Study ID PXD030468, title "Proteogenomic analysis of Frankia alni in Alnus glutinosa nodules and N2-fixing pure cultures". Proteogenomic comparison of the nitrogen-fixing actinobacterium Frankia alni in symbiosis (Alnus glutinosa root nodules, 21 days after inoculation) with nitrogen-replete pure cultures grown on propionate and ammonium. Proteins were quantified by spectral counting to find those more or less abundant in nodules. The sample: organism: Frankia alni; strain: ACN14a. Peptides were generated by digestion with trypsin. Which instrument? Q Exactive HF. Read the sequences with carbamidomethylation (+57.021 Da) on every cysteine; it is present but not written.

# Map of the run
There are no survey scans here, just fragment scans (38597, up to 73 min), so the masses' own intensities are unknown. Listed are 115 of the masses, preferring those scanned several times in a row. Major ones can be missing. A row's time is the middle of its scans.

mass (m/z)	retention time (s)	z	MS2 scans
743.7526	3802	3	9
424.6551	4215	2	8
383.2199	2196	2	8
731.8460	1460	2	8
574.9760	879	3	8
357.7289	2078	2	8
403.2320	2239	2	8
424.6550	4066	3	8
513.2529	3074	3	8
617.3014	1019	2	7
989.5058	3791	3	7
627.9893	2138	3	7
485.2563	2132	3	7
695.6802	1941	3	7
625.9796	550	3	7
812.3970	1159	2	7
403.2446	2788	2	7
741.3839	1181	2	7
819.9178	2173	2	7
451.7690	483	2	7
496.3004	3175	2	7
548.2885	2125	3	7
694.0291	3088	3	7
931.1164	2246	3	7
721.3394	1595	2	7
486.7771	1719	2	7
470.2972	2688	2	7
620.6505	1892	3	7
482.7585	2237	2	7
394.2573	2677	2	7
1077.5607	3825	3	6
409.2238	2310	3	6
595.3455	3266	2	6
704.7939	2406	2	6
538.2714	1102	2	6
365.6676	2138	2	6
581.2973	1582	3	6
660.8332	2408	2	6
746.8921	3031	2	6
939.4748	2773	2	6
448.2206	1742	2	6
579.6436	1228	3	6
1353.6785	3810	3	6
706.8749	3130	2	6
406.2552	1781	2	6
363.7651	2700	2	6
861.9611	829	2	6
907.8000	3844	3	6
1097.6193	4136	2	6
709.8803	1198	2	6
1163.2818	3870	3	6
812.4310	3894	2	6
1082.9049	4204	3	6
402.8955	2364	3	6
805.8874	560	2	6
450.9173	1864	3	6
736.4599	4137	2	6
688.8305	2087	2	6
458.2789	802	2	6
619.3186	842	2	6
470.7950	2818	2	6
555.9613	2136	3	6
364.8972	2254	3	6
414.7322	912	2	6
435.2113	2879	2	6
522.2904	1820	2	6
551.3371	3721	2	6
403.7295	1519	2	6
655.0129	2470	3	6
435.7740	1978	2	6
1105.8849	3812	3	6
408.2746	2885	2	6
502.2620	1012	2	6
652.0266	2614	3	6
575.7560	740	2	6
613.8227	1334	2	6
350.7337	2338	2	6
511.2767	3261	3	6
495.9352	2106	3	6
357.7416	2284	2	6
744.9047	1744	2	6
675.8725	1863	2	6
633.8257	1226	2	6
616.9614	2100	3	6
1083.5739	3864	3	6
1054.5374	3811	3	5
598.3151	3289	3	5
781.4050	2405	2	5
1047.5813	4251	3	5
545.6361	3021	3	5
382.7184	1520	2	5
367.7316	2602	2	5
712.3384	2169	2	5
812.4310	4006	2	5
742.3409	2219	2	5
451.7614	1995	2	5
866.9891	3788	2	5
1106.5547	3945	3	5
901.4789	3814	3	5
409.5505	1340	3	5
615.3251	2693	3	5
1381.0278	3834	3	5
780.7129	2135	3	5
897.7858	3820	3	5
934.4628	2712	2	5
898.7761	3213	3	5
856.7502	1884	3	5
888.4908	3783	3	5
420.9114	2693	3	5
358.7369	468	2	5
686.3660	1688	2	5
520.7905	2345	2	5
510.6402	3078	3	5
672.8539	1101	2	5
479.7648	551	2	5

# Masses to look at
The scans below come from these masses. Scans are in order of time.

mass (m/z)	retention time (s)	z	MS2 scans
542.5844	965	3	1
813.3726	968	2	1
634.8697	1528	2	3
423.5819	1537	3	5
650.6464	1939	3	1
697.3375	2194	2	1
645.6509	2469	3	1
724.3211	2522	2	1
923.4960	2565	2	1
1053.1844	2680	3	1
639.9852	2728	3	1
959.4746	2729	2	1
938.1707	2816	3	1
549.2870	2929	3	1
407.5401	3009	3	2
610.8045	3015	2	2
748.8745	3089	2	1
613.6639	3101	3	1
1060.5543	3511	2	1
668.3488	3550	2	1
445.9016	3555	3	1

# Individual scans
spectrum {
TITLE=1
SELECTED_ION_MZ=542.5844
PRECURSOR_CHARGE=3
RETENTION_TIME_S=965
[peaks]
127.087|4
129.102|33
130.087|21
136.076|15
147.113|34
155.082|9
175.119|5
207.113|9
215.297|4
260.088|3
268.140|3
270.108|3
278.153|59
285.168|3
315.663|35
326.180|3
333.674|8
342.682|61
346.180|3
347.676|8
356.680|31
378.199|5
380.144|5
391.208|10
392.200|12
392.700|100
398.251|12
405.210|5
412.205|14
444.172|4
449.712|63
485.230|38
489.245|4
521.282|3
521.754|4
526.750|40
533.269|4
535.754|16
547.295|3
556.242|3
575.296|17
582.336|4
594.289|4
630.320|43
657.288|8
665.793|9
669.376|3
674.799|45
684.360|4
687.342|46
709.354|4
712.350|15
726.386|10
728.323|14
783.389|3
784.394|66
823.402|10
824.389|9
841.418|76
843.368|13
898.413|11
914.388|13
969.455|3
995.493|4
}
Likeliest peptide: AYRPSHADATYDMK
Conf.: 0.99
Matched peaks:
y1-H2O: 129.102
y1-NH3: 130.087
Imm-Y: 136.076
y1: 147.113
a2: 207.113
y4-NH3++: 270.108
y2: 278.153
b6-H2O++: 347.676
b6++: 356.680
TYD internal: 380.144
b3: 391.208
b7++: 392.200
b8++: 449.712
b9++: 485.230
b10-H2O++: 526.750
b10++: 535.754
a5: 547.295
y4: 556.242
b5: 575.296
y5: 657.288
b12-H2O++: 665.793
b12++: 674.799
a6: 684.360
b6: 712.350
y6: 728.323
b7: 783.389
b8: 898.413
y8: 914.388
b9: 969.455

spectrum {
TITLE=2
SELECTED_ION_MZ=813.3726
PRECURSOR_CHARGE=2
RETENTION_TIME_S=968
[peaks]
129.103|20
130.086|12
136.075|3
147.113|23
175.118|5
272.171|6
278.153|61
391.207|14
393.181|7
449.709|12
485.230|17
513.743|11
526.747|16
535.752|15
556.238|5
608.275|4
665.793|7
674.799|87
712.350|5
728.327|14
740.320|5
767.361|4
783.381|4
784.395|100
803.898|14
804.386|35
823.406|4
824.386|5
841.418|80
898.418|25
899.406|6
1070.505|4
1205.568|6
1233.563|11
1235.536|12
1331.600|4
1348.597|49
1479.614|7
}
Same neutral mass as scan 1, in a different charge state and at about the same time. Recurring here: that scan's b8++, b9++, b10++, b12++, y1, y2, y4 and y6.
Likeliest peptide: AYRPSHADATYDMK
Conf.: 0.99
Matched peaks:
y1-H2O: 129.103
y1-NH3: 130.086
Imm-Y: 136.075
y1: 147.113
y2: 278.153
b3: 391.207
y3: 393.181
b8++: 449.709
b9++: 485.230
b10-H2O++: 526.747
b10++: 535.752
y4: 556.238
b11-H2O++: 608.275
b12-H2O++: 665.793
b12++: 674.799
b6: 712.350
y6: 728.327
b13++: 740.320
b7: 783.381
b8: 898.418
b10: 1070.505
a11: 1205.568
b11: 1233.563
y11: 1235.536
b12: 1348.597
b13: 1479.614

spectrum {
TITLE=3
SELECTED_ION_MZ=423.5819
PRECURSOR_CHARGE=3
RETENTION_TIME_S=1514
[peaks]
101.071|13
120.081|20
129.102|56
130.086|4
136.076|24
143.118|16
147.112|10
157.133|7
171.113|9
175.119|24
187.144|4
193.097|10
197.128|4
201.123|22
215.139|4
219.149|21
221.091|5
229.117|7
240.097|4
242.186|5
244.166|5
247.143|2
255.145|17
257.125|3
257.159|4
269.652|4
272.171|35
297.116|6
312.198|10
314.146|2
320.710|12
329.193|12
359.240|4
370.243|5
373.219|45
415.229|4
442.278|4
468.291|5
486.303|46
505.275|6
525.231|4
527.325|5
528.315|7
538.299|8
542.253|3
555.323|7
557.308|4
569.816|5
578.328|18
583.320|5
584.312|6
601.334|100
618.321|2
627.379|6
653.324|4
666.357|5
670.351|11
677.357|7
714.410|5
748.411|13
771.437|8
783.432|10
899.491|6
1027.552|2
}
Likeliest peptide: IKQQGLN[Deamidated]ITPR
Conf.: 0.99
Matched peaks:
Imm-Q: 101.071
GL-CO internal: 143.118
GL internal: 171.113
y1: 175.119
IT-CO internal: 187.144
IT-H2O internal: 197.128
LN[Deamidated]-CO internal: 201.123
IT internal: 215.139
LN[Deamidated] internal: 229.117
b2: 242.186
y2-NH3: 255.145
QQ internal: 257.125
KQ internal: 257.159
b5-NH3++: 269.652
y2: 272.171
QQG internal: 314.146
b3: 370.243
y3: 373.219
y4-H2O: 468.291
y4: 486.303
y9-H2O++: 505.275
b5-NH3: 538.299
b5: 555.323
y10-NH3++: 569.816
y10++: 578.328
y5-H2O: 583.320
y5: 601.334
y6: 714.410
y7: 771.437
b7: 783.432
y8: 899.491
y9: 1027.552

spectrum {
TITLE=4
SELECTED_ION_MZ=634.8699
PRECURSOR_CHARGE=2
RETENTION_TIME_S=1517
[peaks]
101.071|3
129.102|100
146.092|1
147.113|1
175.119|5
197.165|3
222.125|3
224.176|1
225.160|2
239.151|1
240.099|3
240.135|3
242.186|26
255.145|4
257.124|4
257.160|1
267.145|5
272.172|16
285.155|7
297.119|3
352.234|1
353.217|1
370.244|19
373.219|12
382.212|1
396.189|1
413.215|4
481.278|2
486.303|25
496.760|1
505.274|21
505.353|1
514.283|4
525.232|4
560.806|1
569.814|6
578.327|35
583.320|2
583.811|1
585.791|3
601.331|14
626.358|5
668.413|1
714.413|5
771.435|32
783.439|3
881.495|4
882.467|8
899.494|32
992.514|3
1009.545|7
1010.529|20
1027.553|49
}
Same neutral mass as scan 3, in a different charge state and at about the same time. Recurring here: that scan's y3, y4, y5, y6, y7, y8, y9 and y10++.
Likeliest peptide: IKQQGLN[Deamidated]ITPR
Conf.: 0.99
Matched peaks:
Imm-Q: 101.071
y1: 175.119
b2-H2O: 224.176
b2-NH3: 225.160
b2: 242.186
y2-NH3: 255.145
QQ internal: 257.124
KQ internal: 257.160
y2: 272.172
b3-H2O: 352.234
b3-NH3: 353.217
b3: 370.244
y3: 373.219
b4-NH3: 481.278
y4: 486.303
y9-H2O++: 505.274
y9++: 514.283
y10-NH3++: 569.814
y10++: 578.327
y5-H2O: 583.320
y5: 601.331
precursor-NH3++: 626.358
b6: 668.413
y6: 714.413
y7: 771.435
b7: 783.439
y8-NH3: 882.467
y8: 899.494
y9-H2O: 1009.545
y9-NH3: 1010.529
y9: 1027.553

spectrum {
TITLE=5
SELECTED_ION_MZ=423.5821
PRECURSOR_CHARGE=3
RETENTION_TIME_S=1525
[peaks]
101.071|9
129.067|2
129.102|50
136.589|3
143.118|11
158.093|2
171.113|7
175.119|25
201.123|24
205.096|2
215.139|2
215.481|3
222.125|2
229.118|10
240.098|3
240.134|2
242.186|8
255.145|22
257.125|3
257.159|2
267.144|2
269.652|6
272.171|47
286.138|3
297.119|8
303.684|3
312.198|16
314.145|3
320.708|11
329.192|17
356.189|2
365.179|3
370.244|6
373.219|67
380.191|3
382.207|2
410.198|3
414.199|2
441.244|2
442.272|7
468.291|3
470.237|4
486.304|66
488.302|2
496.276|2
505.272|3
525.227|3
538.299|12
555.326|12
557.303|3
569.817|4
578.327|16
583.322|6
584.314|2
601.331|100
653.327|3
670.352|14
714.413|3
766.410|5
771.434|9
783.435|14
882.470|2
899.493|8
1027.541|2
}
The same precursor as scan 3 and at about the same time. Recurring here: scan 3's y2, y3, y4, y5, y6, y7, y8 and y10++.
Likeliest peptide: IKQQGLN[Deamidated]ITPR
Conf.: 0.99
Matched peaks:
Imm-Q: 101.071
y2++: 136.589
GL-CO internal: 143.118
y1-NH3: 158.093
GL internal: 171.113
y1: 175.119
LN[Deamidated]-CO internal: 201.123
IT internal: 215.139
LN[Deamidated] internal: 229.118
b2: 242.186
y2-NH3: 255.145
QQ internal: 257.125
KQ internal: 257.159
b5-NH3++: 269.652
y2: 272.171
GLN[Deamidated] internal: 286.138
QQG internal: 314.145
y3-NH3: 356.189
b3: 370.244
y3: 373.219
QGLN[Deamidated] internal: 414.199
y8-H2O++: 441.244
y4-H2O: 468.291
y4: 486.304
y9-H2O++: 505.272
b5-NH3: 538.299
b5: 555.326
y10-NH3++: 569.817
y10++: 578.327
y5-H2O: 583.322
y5: 601.331
y6: 714.413
b7-NH3: 766.410
y7: 771.434
b7: 783.435
y8-NH3: 882.470
y8: 899.493

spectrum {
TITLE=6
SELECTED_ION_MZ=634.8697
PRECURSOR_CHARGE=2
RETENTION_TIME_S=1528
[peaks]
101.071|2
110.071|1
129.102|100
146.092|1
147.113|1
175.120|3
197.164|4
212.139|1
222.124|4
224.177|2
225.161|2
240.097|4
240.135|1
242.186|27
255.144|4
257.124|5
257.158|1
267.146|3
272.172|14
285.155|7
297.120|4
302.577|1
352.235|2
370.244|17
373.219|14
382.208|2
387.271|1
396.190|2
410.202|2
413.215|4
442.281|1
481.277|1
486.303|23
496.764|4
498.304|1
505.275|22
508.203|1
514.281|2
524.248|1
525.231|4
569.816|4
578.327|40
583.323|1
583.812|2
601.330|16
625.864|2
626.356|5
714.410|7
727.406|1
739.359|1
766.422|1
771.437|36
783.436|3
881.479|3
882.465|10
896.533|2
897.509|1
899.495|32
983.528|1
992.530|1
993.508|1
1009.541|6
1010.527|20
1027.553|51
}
The same neutral mass as scan 5, in a different charge state and at about the same time. The peaks in common include that scan's y2, y3, y4, y5, y6, y7, y8 and y10++.
Likeliest peptide: IKQQGLN[Deamidated]ITPR
Conf.: 0.99
Matched peaks:
Imm-Q: 101.071
y1: 175.120
b2-H2O: 224.177
b2-NH3: 225.161
b2: 242.186
y2-NH3: 255.144
QQ internal: 257.124
y2: 272.172
b3-H2O: 352.235
b3: 370.244
y3: 373.219
b4-NH3: 481.277
y4: 486.303
b4: 498.304
y9-H2O++: 505.275
y9++: 514.281
y10-NH3++: 569.816
y10++: 578.327
y5-H2O: 583.323
y5: 601.330
precursor-H2O++: 625.864
precursor-NH3++: 626.356
y6: 714.410
y7: 771.437
b7: 783.436
y8-H2O: 881.479
y8-NH3: 882.465
y8: 899.495
y9-H2O: 1009.541
y9-NH3: 1010.527
y9: 1027.553

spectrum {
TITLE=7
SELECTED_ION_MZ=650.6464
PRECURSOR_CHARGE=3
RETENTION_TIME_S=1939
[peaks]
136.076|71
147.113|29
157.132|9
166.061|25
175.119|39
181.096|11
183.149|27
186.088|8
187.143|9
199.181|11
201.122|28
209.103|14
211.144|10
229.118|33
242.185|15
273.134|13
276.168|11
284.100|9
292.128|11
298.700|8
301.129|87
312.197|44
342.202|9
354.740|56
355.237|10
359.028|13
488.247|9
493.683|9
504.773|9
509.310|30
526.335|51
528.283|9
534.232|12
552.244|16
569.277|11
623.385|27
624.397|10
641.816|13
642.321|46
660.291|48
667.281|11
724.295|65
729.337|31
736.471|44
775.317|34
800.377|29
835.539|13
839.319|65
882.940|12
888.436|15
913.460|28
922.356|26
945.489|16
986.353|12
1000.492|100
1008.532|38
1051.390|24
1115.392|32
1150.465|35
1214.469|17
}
Likeliest peptide: IKVANPIVEM[Oxidation]DGDEM[Oxidation]TR
Conf.: 0.99
Matched peaks:
y1: 175.119
b2: 242.185
y2: 276.168
b6++: 312.197
IVE internal: 342.202
y4-CH4SO: 488.247
y8++: 493.683
b5-NH3: 509.310
b5: 526.335
y4-H2O: 534.232
y4: 552.244
b6: 623.385
y6-CH4SO: 660.291
y5: 667.281
y6: 724.295
b7: 736.471
y7-CH4SO: 775.317
b8: 835.539
y7: 839.319
y8-CH4SO: 922.356
y8: 986.353
y9: 1115.392
y10-CH4SO: 1150.465
y10: 1214.469

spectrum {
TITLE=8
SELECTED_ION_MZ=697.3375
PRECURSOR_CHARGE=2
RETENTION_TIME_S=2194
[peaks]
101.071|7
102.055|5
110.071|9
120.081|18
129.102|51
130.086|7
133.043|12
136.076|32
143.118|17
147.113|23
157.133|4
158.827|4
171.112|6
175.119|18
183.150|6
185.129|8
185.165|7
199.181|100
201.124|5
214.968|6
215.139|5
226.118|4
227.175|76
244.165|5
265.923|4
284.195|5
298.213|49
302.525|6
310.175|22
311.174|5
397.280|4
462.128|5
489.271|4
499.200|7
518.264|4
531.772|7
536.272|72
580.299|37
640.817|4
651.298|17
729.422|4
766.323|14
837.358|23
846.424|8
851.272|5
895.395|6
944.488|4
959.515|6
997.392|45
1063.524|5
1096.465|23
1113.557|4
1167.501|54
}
Likeliest peptide: IIAVCADDPEYK
Conf.: 0.99
Matched peaks:
Imm-E: 102.055
y1-H2O: 129.102
y1-NH3: 130.086
Imm-C(cam): 133.043
Imm-Y: 136.076
AV-CO internal: 143.118
y1: 147.113
IA-CO internal: 157.133
AV internal: 171.112
IA internal: 185.129
a2: 199.181
b2: 227.175
IAV internal: 284.195
b3: 298.213
y2: 310.175
b4: 397.280
CADD internal: 462.128
y8++: 499.200
y4-H2O: 518.264
y4: 536.272
y5: 651.298
y6: 766.323
y7: 837.358
y8: 997.392
y9: 1096.465
y10: 1167.501

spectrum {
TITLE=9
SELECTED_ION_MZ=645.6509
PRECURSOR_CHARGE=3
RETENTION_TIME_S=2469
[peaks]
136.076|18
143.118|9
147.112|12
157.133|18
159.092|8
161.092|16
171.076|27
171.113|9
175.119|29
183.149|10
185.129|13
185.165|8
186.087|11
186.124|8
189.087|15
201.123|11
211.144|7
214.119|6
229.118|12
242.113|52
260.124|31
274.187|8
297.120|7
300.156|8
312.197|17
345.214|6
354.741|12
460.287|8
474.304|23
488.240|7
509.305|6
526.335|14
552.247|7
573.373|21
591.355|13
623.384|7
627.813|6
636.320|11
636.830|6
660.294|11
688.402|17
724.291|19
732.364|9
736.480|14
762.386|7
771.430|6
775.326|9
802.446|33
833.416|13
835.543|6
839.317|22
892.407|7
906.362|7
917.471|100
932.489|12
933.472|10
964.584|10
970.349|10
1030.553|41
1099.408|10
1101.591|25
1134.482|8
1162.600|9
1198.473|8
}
Likeliest peptide: IKVANPIVEMDGDEM[Oxidation]TR picked at isotope +1
Conf.: 0.99
Matched peaks:
y1: 175.119
b6++: 312.197
b5-NH3: 509.305
b5: 526.335
y4: 552.247
b6: 623.384
y6-CH4SO: 660.294
y6: 724.291
b7: 736.480
y7-CH4SO: 775.326
b8: 835.543
y7: 839.317
y8-CH4SO: 906.362
b9: 964.584
y8: 970.349
y9: 1099.408
y10-CH4SO: 1134.482
y10: 1198.473

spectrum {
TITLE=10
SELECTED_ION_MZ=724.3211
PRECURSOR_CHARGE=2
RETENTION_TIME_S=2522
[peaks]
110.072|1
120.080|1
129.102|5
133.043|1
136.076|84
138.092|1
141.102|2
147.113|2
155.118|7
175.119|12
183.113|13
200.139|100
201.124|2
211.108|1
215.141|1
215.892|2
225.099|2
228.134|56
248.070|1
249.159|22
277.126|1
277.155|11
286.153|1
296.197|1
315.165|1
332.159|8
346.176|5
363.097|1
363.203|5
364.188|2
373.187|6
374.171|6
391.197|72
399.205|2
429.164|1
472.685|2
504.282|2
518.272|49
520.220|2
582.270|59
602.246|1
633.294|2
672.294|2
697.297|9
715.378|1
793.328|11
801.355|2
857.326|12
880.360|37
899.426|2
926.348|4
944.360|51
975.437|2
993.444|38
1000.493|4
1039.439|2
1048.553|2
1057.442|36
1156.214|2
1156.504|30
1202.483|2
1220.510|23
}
Likeliest peptide: NLYLSCDPYM[Oxidation]R
Conf.: 0.70
Alternative assignments: NLYISCDPYM[Oxidation]R - 0.30
Leucine and isoleucine cannot be told apart here.
Matched peaks for the first candidate:
Imm-C(cam): 133.043
Imm-Y: 136.076
y1: 175.119
LS-H2O internal: 183.113
a2: 200.139
LS internal: 201.124
b2-NH3: 211.108
b2: 228.134
SC internal: 248.070
LY-CO internal: 249.159
LY internal: 277.155
YLS-H2O internal: 346.176
SCD internal: 363.097
a3: 363.203
YLS internal: 364.188
b3-H2O: 373.187
b3-NH3: 374.171
b3: 391.197
y6++: 429.164
y7++: 472.685
b4: 504.282
y4-CH4SO: 518.272
y8-H2O++: 520.220
y4: 582.270
y9-NH3++: 602.246
y5-CH4SO: 633.294
y5: 697.297
y6-CH4SO: 793.328
y6: 857.326
y7-CH4SO: 880.360
y7-H2O: 926.348
y7: 944.360
y8-CH4SO: 993.444
y8-H2O: 1039.439
y8: 1057.442
y9-CH4SO: 1156.504
y9: 1220.510

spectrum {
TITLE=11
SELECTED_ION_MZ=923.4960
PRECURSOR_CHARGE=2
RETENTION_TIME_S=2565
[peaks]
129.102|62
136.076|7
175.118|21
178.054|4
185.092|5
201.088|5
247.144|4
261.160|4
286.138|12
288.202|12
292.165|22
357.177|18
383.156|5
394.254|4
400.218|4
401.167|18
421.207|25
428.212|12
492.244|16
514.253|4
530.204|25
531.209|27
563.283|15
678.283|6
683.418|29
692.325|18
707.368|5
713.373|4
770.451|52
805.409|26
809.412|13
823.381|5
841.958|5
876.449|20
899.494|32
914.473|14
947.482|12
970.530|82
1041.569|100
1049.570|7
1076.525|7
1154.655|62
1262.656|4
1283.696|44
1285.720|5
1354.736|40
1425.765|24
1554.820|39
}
Likeliest peptide: YKEAAELAAESPQGILR
Conf.: 0.45
Alternative assignments: YKEAAELAAESPQGLLR - 0.45
Leucine and isoleucine cannot be told apart here.
Matched peaks for the first candidate:
Imm-Y: 136.076
y1: 175.118
SP internal: 185.092
EA internal: 201.088
y2: 288.202
b2: 292.165
KEAA internal: 400.218
EAAE internal: 401.167
b3: 421.207
b4: 492.244
b5: 563.283
y6: 683.418
b6: 692.325
y7: 770.451
b7: 805.409
y16++: 841.958
b8: 876.449
y8: 899.494
b9: 947.482
y9: 970.530
y10: 1041.569
b10: 1076.525
y11: 1154.655
y12: 1283.696
y13: 1354.736
y14: 1425.765
y15: 1554.820

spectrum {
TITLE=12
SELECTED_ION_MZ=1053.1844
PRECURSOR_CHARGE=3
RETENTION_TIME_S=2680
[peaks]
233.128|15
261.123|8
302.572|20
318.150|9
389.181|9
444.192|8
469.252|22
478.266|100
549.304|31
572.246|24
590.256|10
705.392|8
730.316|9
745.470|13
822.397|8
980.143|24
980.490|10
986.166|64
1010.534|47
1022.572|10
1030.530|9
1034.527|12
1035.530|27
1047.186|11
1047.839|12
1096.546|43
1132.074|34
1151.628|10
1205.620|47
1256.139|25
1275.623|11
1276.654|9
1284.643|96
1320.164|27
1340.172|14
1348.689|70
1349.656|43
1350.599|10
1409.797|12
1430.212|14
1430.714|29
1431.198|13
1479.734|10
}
Likeliest peptide: no peptide assigned

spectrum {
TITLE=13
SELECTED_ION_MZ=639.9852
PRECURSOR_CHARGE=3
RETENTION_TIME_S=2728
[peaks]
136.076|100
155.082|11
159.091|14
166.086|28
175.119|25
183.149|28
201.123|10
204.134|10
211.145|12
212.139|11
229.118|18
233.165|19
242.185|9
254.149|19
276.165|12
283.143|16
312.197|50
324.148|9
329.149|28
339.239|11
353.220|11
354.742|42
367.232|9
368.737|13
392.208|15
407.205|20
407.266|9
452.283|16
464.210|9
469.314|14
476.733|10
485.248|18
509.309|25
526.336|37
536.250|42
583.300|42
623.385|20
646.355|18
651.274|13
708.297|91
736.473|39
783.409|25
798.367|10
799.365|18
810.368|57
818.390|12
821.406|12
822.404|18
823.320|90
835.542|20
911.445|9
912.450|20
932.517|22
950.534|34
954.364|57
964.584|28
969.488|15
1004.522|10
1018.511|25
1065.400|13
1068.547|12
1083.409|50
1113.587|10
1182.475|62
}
Against scan 7, the neutral mass is about 31.98 Da lighter. The peaks in common include that scan's b2, b5, b6, b6++, b7, b8, y1 and y2. Moved by the same mass: that scan's y8 to 954.364, y9 to 1083.409, y10 to 1182.475.
Likeliest peptide: IKVANPIVEMDGDEMTR
Conf.: 0.99
Matched peaks:
y1: 175.119
PI-CO internal: 183.149
VE-CO internal: 201.123
PI internal: 211.145
VE internal: 229.118
b2: 242.185
y2: 276.165
b6++: 312.197
b7++: 368.737
y3: 407.205
b5-NH3: 509.309
b5: 526.336
y4: 536.250
b6: 623.385
y5: 651.274
y6: 708.297
b7: 736.473
y7: 823.320
b8: 835.542
y8: 954.364
b9: 964.584
y9-H2O: 1065.400
y9: 1083.409
y10: 1182.475
Likely interfering peptide: KLVQPPEGTYF, 2+, precursor 639.84. Ions: y1 166.086, y2 329.149, b4 469.314, y7 810.368, b9 950.534, b10 1113.587

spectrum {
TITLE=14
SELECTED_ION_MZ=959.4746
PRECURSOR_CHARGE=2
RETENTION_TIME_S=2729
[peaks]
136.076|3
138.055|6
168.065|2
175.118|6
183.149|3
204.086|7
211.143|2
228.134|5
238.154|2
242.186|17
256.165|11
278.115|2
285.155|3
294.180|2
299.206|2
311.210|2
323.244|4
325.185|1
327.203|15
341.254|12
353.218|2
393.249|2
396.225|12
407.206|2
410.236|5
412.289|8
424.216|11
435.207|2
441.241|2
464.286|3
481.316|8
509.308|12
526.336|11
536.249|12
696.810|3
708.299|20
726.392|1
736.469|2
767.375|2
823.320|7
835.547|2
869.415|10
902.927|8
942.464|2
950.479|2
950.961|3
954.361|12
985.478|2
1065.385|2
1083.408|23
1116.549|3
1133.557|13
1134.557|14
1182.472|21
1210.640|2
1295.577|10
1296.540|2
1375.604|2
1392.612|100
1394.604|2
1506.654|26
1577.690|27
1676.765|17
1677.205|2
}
The same neutral mass as scan 13, in a different charge state and at about the same time. Shared peaks include scan 13's y1, y3, y4, y6, y7, y8, y9 and y10.
Likeliest peptide: IKVANPIVEMDGDEMTR
Conf.: 0.99
Matched peaks:
y1: 175.118
PI-CO internal: 183.149
PI internal: 211.143
b2: 242.186
VAN internal: 285.155
KVA internal: 299.206
b3-H2O: 323.244
NPI internal: 325.185
b3: 341.254
ANPI internal: 396.225
y3: 407.206
b4: 412.289
b5-NH3: 509.308
b5: 526.336
y4: 536.249
y12++: 696.810
y6: 708.299
b7: 736.469
y7: 823.320
b8: 835.547
y16++: 902.927
precursor-H2O++: 950.479
precursor-NH3++: 950.961
y8: 954.361
y9-H2O: 1065.385
y9: 1083.408
y10: 1182.472
b11: 1210.640
y11: 1295.577
y12-NH3: 1375.604
y12: 1392.612
y13: 1506.654
y14: 1577.690
y15: 1676.765

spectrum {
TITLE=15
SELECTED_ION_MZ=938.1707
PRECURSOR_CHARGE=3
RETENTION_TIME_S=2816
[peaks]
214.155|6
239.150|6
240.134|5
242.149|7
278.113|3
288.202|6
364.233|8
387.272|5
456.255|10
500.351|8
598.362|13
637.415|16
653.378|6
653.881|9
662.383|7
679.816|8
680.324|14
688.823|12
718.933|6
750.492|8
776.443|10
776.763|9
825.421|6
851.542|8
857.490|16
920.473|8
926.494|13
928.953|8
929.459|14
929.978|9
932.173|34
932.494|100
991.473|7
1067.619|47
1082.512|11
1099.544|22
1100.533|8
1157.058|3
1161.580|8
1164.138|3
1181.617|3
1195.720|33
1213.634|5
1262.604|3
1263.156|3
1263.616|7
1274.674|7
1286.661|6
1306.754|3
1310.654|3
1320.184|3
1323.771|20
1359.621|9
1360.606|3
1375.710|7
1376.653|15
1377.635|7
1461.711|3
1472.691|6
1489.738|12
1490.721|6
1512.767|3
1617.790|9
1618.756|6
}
Likeliest peptide: QLEDGRTLADYNIQKESTLHLVLR
Conf.: 0.40
Alternative assignments: QLEDGRTLADYNIQKESTLHLVIR - 0.40; QLEDGRTIADYNIQKESTLHLVLR - 0.15
Leucine and isoleucine cannot be told apart here.
Matched peaks for the first candidate:
a2: 214.155
b2: 242.149
YN internal: 278.113
y2: 288.202
LHL internal: 364.233
y3: 387.272
y4: 500.351
y10++: 598.362
y5: 637.415
y11-H2O++: 653.378
y11-NH3++: 653.881
y11++: 662.383
b12-H2O++: 679.816
b12-NH3++: 680.324
b12++: 688.823
y12++: 718.933
y6: 750.492
y7: 851.542
y14++: 857.490
b16-H2O++: 928.953
b16-NH3++: 929.459
precursor-H2O+++: 932.173
precursor-NH3+++: 932.494
y9: 1067.619
b10-NH3: 1082.512
b10: 1099.544
b20++: 1157.058
y20++: 1164.138
y10: 1195.720
b21++: 1213.634
b11: 1262.604
b22++: 1263.156
y11-NH3: 1306.754
y11: 1323.771
b12-NH3: 1359.621
b12: 1376.653
b13-NH3: 1472.691
b13: 1489.738
b14: 1617.790

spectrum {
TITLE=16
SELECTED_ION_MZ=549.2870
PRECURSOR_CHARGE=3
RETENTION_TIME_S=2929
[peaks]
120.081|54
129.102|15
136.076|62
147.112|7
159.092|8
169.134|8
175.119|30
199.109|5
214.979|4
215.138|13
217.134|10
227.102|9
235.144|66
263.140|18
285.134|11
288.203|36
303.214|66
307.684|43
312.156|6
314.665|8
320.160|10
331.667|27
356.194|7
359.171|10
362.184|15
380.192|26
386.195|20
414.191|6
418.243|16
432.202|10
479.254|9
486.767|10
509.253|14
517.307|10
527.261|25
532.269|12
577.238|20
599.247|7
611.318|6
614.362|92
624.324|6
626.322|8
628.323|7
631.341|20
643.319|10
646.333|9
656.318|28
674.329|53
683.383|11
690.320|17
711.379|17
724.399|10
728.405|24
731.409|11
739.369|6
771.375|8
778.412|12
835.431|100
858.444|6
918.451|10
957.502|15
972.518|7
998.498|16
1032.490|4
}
Likeliest peptide: E[Methyl]VHFFPFNPVDKR
Conf.: 0.85
Matched peaks:
Imm-F: 120.081
y1: 175.119
a2: 215.138
HF internal: 285.134
y2: 303.214
y5++: 307.684
PVD internal: 312.156
y6-NH3++: 356.194
PFN internal: 359.171
b3-H2O: 362.184
b3: 380.192
b6++: 386.195
y3: 418.243
HFF internal: 432.202
y8++: 486.767
b4-H2O: 509.253
y4: 517.307
b4: 527.261
y5: 614.362
a5: 646.333
b5-H2O: 656.318
b5: 674.329
y6-NH3: 711.379
y6: 728.405
b6: 771.375
y7-NH3: 858.444
b7: 918.451
y8: 972.518
b8: 1032.490

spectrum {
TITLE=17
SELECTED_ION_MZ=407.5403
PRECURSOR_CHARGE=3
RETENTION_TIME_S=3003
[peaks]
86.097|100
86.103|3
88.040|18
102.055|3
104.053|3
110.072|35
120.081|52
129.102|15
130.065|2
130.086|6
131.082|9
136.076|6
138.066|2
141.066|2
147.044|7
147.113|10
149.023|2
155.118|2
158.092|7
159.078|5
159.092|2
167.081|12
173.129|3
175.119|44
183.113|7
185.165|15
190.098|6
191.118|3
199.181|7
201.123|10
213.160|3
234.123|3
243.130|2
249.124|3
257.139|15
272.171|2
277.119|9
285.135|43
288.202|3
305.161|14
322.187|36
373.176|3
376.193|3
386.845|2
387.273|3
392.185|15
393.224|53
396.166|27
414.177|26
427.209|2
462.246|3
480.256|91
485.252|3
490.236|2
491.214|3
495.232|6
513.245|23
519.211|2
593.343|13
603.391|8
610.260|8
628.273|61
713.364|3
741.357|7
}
Likeliest peptide: HFEVDLSAFR
Conf.: 0.99
Matched peaks:
Imm-L/I: 86.097
Imm-D: 88.040
Imm-E: 102.055
Imm-H: 110.072
Imm-F: 120.081
SA-CO internal: 131.082
SA-H2O internal: 141.066
y1-NH3: 158.092
SA internal: 159.078
LS-CO internal: 173.129
y1: 175.119
LS-H2O internal: 183.113
LS internal: 201.123
FE-CO internal: 249.124
a2: 257.139
FE internal: 277.119
b2: 285.135
y2-NH3: 305.161
y2: 322.187
y3: 393.224
b3-H2O: 396.166
b3: 414.177
y4-H2O: 462.246
y4: 480.256
a4: 485.252
FEVD internal: 491.214
b4-H2O: 495.232
b4: 513.245
y5: 593.343
b5-H2O: 610.260
b5: 628.273
a6: 713.364
b6: 741.357

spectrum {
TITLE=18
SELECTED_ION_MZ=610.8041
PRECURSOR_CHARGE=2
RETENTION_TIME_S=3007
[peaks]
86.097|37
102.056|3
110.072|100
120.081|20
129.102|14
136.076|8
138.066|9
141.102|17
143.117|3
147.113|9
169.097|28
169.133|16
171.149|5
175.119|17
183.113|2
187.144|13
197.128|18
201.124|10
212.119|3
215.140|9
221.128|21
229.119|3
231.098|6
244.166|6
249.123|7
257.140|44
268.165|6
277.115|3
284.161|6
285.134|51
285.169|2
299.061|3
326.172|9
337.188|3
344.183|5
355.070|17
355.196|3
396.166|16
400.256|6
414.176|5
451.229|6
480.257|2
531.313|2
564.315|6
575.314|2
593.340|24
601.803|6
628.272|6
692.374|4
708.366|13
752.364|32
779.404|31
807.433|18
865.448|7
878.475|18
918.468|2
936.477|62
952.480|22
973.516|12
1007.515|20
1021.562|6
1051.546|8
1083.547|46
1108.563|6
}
The same neutral mass as scan 17, at another charge and at about the same time. Shared peaks include scan 17's b2, b3, b5, y1, y4 and y5.
Likeliest peptide: HFEVDLSAFR
Conf.: 0.99
Matched peaks:
Imm-L/I: 86.097
Imm-E: 102.056
Imm-H: 110.072
Imm-F: 120.081
y1: 175.119
LS-H2O internal: 183.113
LS internal: 201.124
EV internal: 229.119
a2: 257.140
b2: 285.134
b3-H2O: 396.166
b3: 414.176
y4: 480.257
y5: 593.340
precursor-H2O++: 601.803
b5: 628.272
y6: 708.366
y7: 807.433
y8-H2O: 918.468
y8: 936.477
y9: 1083.547

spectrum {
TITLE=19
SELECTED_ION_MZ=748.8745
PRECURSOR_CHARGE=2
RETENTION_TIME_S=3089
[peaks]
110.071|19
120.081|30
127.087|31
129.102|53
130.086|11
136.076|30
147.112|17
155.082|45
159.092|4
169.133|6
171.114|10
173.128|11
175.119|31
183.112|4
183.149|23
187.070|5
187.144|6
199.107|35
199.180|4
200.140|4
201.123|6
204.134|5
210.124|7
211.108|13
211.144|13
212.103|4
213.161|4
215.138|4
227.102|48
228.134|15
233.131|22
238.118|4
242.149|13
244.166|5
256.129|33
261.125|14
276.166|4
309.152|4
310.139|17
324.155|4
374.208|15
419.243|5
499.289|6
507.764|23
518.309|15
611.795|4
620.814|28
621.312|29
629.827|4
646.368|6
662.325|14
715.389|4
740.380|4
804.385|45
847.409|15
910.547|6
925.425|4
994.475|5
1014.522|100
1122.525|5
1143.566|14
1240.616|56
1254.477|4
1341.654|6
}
Likeliest peptide: no confident match

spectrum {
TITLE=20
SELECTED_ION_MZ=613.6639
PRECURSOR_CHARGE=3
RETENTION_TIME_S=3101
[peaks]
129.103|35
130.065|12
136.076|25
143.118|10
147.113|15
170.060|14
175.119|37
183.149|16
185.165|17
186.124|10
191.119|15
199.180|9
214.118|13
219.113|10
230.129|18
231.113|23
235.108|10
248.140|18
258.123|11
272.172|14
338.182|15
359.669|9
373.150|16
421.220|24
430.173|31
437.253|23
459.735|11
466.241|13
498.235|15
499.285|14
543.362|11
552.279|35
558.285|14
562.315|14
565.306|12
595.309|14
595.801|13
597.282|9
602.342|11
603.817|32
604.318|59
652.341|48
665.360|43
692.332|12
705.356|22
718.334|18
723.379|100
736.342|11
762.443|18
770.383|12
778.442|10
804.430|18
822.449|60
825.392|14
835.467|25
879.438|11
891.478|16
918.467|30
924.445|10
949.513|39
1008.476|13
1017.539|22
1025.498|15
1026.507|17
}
Likeliest peptide: TKDNVFVNVVASVQYR
Conf.: 0.99
Matched peaks:
Imm-Y: 136.076
y1: 175.119
y2: 338.182
b8++: 459.735
y3: 466.241
b5: 558.285
y4: 565.306
y5: 652.341
b6: 705.356
y6: 723.379
b7: 804.430
y7: 822.449
b8: 918.467
b9: 1017.539

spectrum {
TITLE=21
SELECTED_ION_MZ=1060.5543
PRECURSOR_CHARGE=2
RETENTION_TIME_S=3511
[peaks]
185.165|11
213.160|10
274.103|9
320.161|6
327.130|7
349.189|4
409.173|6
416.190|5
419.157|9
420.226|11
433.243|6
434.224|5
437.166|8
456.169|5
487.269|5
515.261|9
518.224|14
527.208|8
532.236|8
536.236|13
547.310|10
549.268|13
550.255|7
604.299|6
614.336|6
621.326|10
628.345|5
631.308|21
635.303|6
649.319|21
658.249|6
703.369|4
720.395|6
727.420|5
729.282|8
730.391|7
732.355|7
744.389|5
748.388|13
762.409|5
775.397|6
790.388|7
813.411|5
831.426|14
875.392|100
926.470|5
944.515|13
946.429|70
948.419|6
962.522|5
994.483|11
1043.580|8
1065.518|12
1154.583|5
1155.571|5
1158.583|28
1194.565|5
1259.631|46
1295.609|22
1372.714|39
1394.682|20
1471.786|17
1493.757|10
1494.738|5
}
Likeliest peptide: LVSEGYVLTVLAPNDEAMAK
Conf.: 0.99
Matched peaks:
a2: 185.165
b2: 213.160
SEG internal: 274.103
GYV internal: 320.161
PND internal: 327.130
y3: 349.189
y4: 420.226
GYVL internal: 433.243
SEGY internal: 437.166
PNDE internal: 456.169
PNDEA internal: 527.208
y5: 549.268
a6: 621.326
b6-H2O: 631.308
b6: 649.319
PNDEAM internal: 658.249
a7: 720.395
b7: 748.388
y8: 875.392
b9-H2O: 944.515
y9: 946.429
b9: 962.522
b10-H2O: 1043.580
y11: 1158.583
y12: 1259.631
y13: 1372.714
y14: 1471.786

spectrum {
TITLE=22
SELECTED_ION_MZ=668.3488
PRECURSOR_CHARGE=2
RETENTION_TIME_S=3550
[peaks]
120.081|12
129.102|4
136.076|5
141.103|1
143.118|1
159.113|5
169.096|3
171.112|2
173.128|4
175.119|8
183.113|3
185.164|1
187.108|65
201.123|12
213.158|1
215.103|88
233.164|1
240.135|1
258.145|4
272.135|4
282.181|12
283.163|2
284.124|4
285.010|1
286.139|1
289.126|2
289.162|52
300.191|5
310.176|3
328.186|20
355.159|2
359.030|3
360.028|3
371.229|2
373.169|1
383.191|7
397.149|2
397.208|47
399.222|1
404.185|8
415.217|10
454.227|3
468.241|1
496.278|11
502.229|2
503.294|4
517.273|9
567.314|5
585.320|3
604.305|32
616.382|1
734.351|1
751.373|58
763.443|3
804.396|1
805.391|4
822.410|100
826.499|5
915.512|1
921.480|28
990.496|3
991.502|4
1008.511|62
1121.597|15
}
Likeliest peptide: DVLSVAFSIDNR
Conf.: 0.70
Alternative assignments: DVLSVAFSLDNR - 0.25
Leucine and isoleucine cannot be told apart here.
Matched peaks for the first candidate:
Imm-F: 120.081
VA-CO internal: 143.118
VA internal: 171.112
LS-CO internal: 173.128
y1: 175.119
LS-H2O internal: 183.113
VL-CO internal: 185.164
a2: 187.108
LS internal: 201.123
VL internal: 213.158
b2: 215.103
SVA-H2O internal: 240.135
SVA internal: 258.145
y2-NH3: 272.135
y2: 289.162
a3: 300.191
b3-H2O: 310.176
b3: 328.186
LSVA internal: 371.229
b4-H2O: 397.208
y3: 404.185
b4: 415.217
b5-H2O: 496.278
y4: 517.273
b6-H2O: 567.314
b6: 585.320
y5: 604.305
y6-NH3: 734.351
y6: 751.373
y7-H2O: 804.396
y7-NH3: 805.391
y7: 822.410
y8: 921.480
y9-H2O: 990.496
y9: 1008.511
y10: 1121.597

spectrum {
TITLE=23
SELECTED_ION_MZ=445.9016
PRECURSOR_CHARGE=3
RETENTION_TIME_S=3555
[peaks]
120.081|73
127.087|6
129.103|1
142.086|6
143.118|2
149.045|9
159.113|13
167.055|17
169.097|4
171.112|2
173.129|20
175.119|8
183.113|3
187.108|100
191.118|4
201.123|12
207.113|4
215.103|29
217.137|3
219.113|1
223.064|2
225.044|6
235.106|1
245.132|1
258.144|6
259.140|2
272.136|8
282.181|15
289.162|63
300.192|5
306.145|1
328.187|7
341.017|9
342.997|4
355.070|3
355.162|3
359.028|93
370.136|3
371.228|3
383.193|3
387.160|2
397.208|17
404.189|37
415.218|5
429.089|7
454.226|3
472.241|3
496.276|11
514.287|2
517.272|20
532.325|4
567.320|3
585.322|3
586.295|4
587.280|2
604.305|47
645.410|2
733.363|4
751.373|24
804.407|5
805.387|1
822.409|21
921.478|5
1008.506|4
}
Likeliest peptide: DVLSVAFSIDNR
Conf.: 0.70
Alternative assignments: DVLSVAFSLDNR - 0.25
Leucine and isoleucine cannot be told apart here.
Matched peaks for the first candidate:
Imm-F: 120.081
VA-CO internal: 143.118
VA internal: 171.112
LS-CO internal: 173.129
y1: 175.119
LS-H2O internal: 183.113
a2: 187.108
AF-CO internal: 191.118
LS internal: 201.123
FS-CO internal: 207.113
b2: 215.103
AF internal: 219.113
FS internal: 235.106
SVA internal: 258.144
y4++: 259.140
y2-NH3: 272.136
y2: 289.162
a3: 300.192
AFS internal: 306.145
b3: 328.187
LSVA internal: 371.228
y3-NH3: 387.160
b4-H2O: 397.208
y3: 404.189
b4: 415.218
b5-H2O: 496.276
b5: 514.287
y4: 517.272
b6: 585.322
y5-H2O: 586.295
y5-NH3: 587.280
y5: 604.305
y6-H2O: 733.363
y6: 751.373
y7-H2O: 804.407
y7-NH3: 805.387
y7: 822.409
y8: 921.478
y9: 1008.506

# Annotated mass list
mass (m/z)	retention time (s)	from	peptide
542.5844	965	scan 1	AYRPSHADATYDMK
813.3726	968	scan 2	AYRPSHADATYDMK
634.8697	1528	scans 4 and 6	IKQQGLN[Deamidated]ITPR
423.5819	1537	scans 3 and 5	IKQQGLN[Deamidated]ITPR
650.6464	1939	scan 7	IKVANPIVEM[Oxidation]DGDEM[Oxidation]TR
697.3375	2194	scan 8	IIAVCADDPEYK
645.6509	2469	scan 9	IKVANPIVEMDGDEM[Oxidation]TR picked at isotope +1
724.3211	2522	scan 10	NLYLSCDPYM[Oxidation]R (I or L uncertain)
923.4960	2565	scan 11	YKEAAELAAESPQGILR (I or L uncertain)
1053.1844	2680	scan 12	unknown
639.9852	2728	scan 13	IKVANPIVEMDGDEMTR
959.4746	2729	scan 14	IKVANPIVEMDGDEMTR
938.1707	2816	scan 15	QLEDGRTLADYNIQKESTLHLVLR (I or L uncertain)
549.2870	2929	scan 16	E[Methyl]VHFFPFNPVDKR
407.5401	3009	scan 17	HFEVDLSAFR
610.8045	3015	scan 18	HFEVDLSAFR
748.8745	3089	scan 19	unknown
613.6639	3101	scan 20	TKDNVFVNVVASVQYR
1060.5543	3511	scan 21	LVSEGYVLTVLAPNDEAMAK
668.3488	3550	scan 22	DVLSVAFSIDNR (I or L uncertain)
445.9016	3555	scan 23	DVLSVAFSIDNR (I or L uncertain)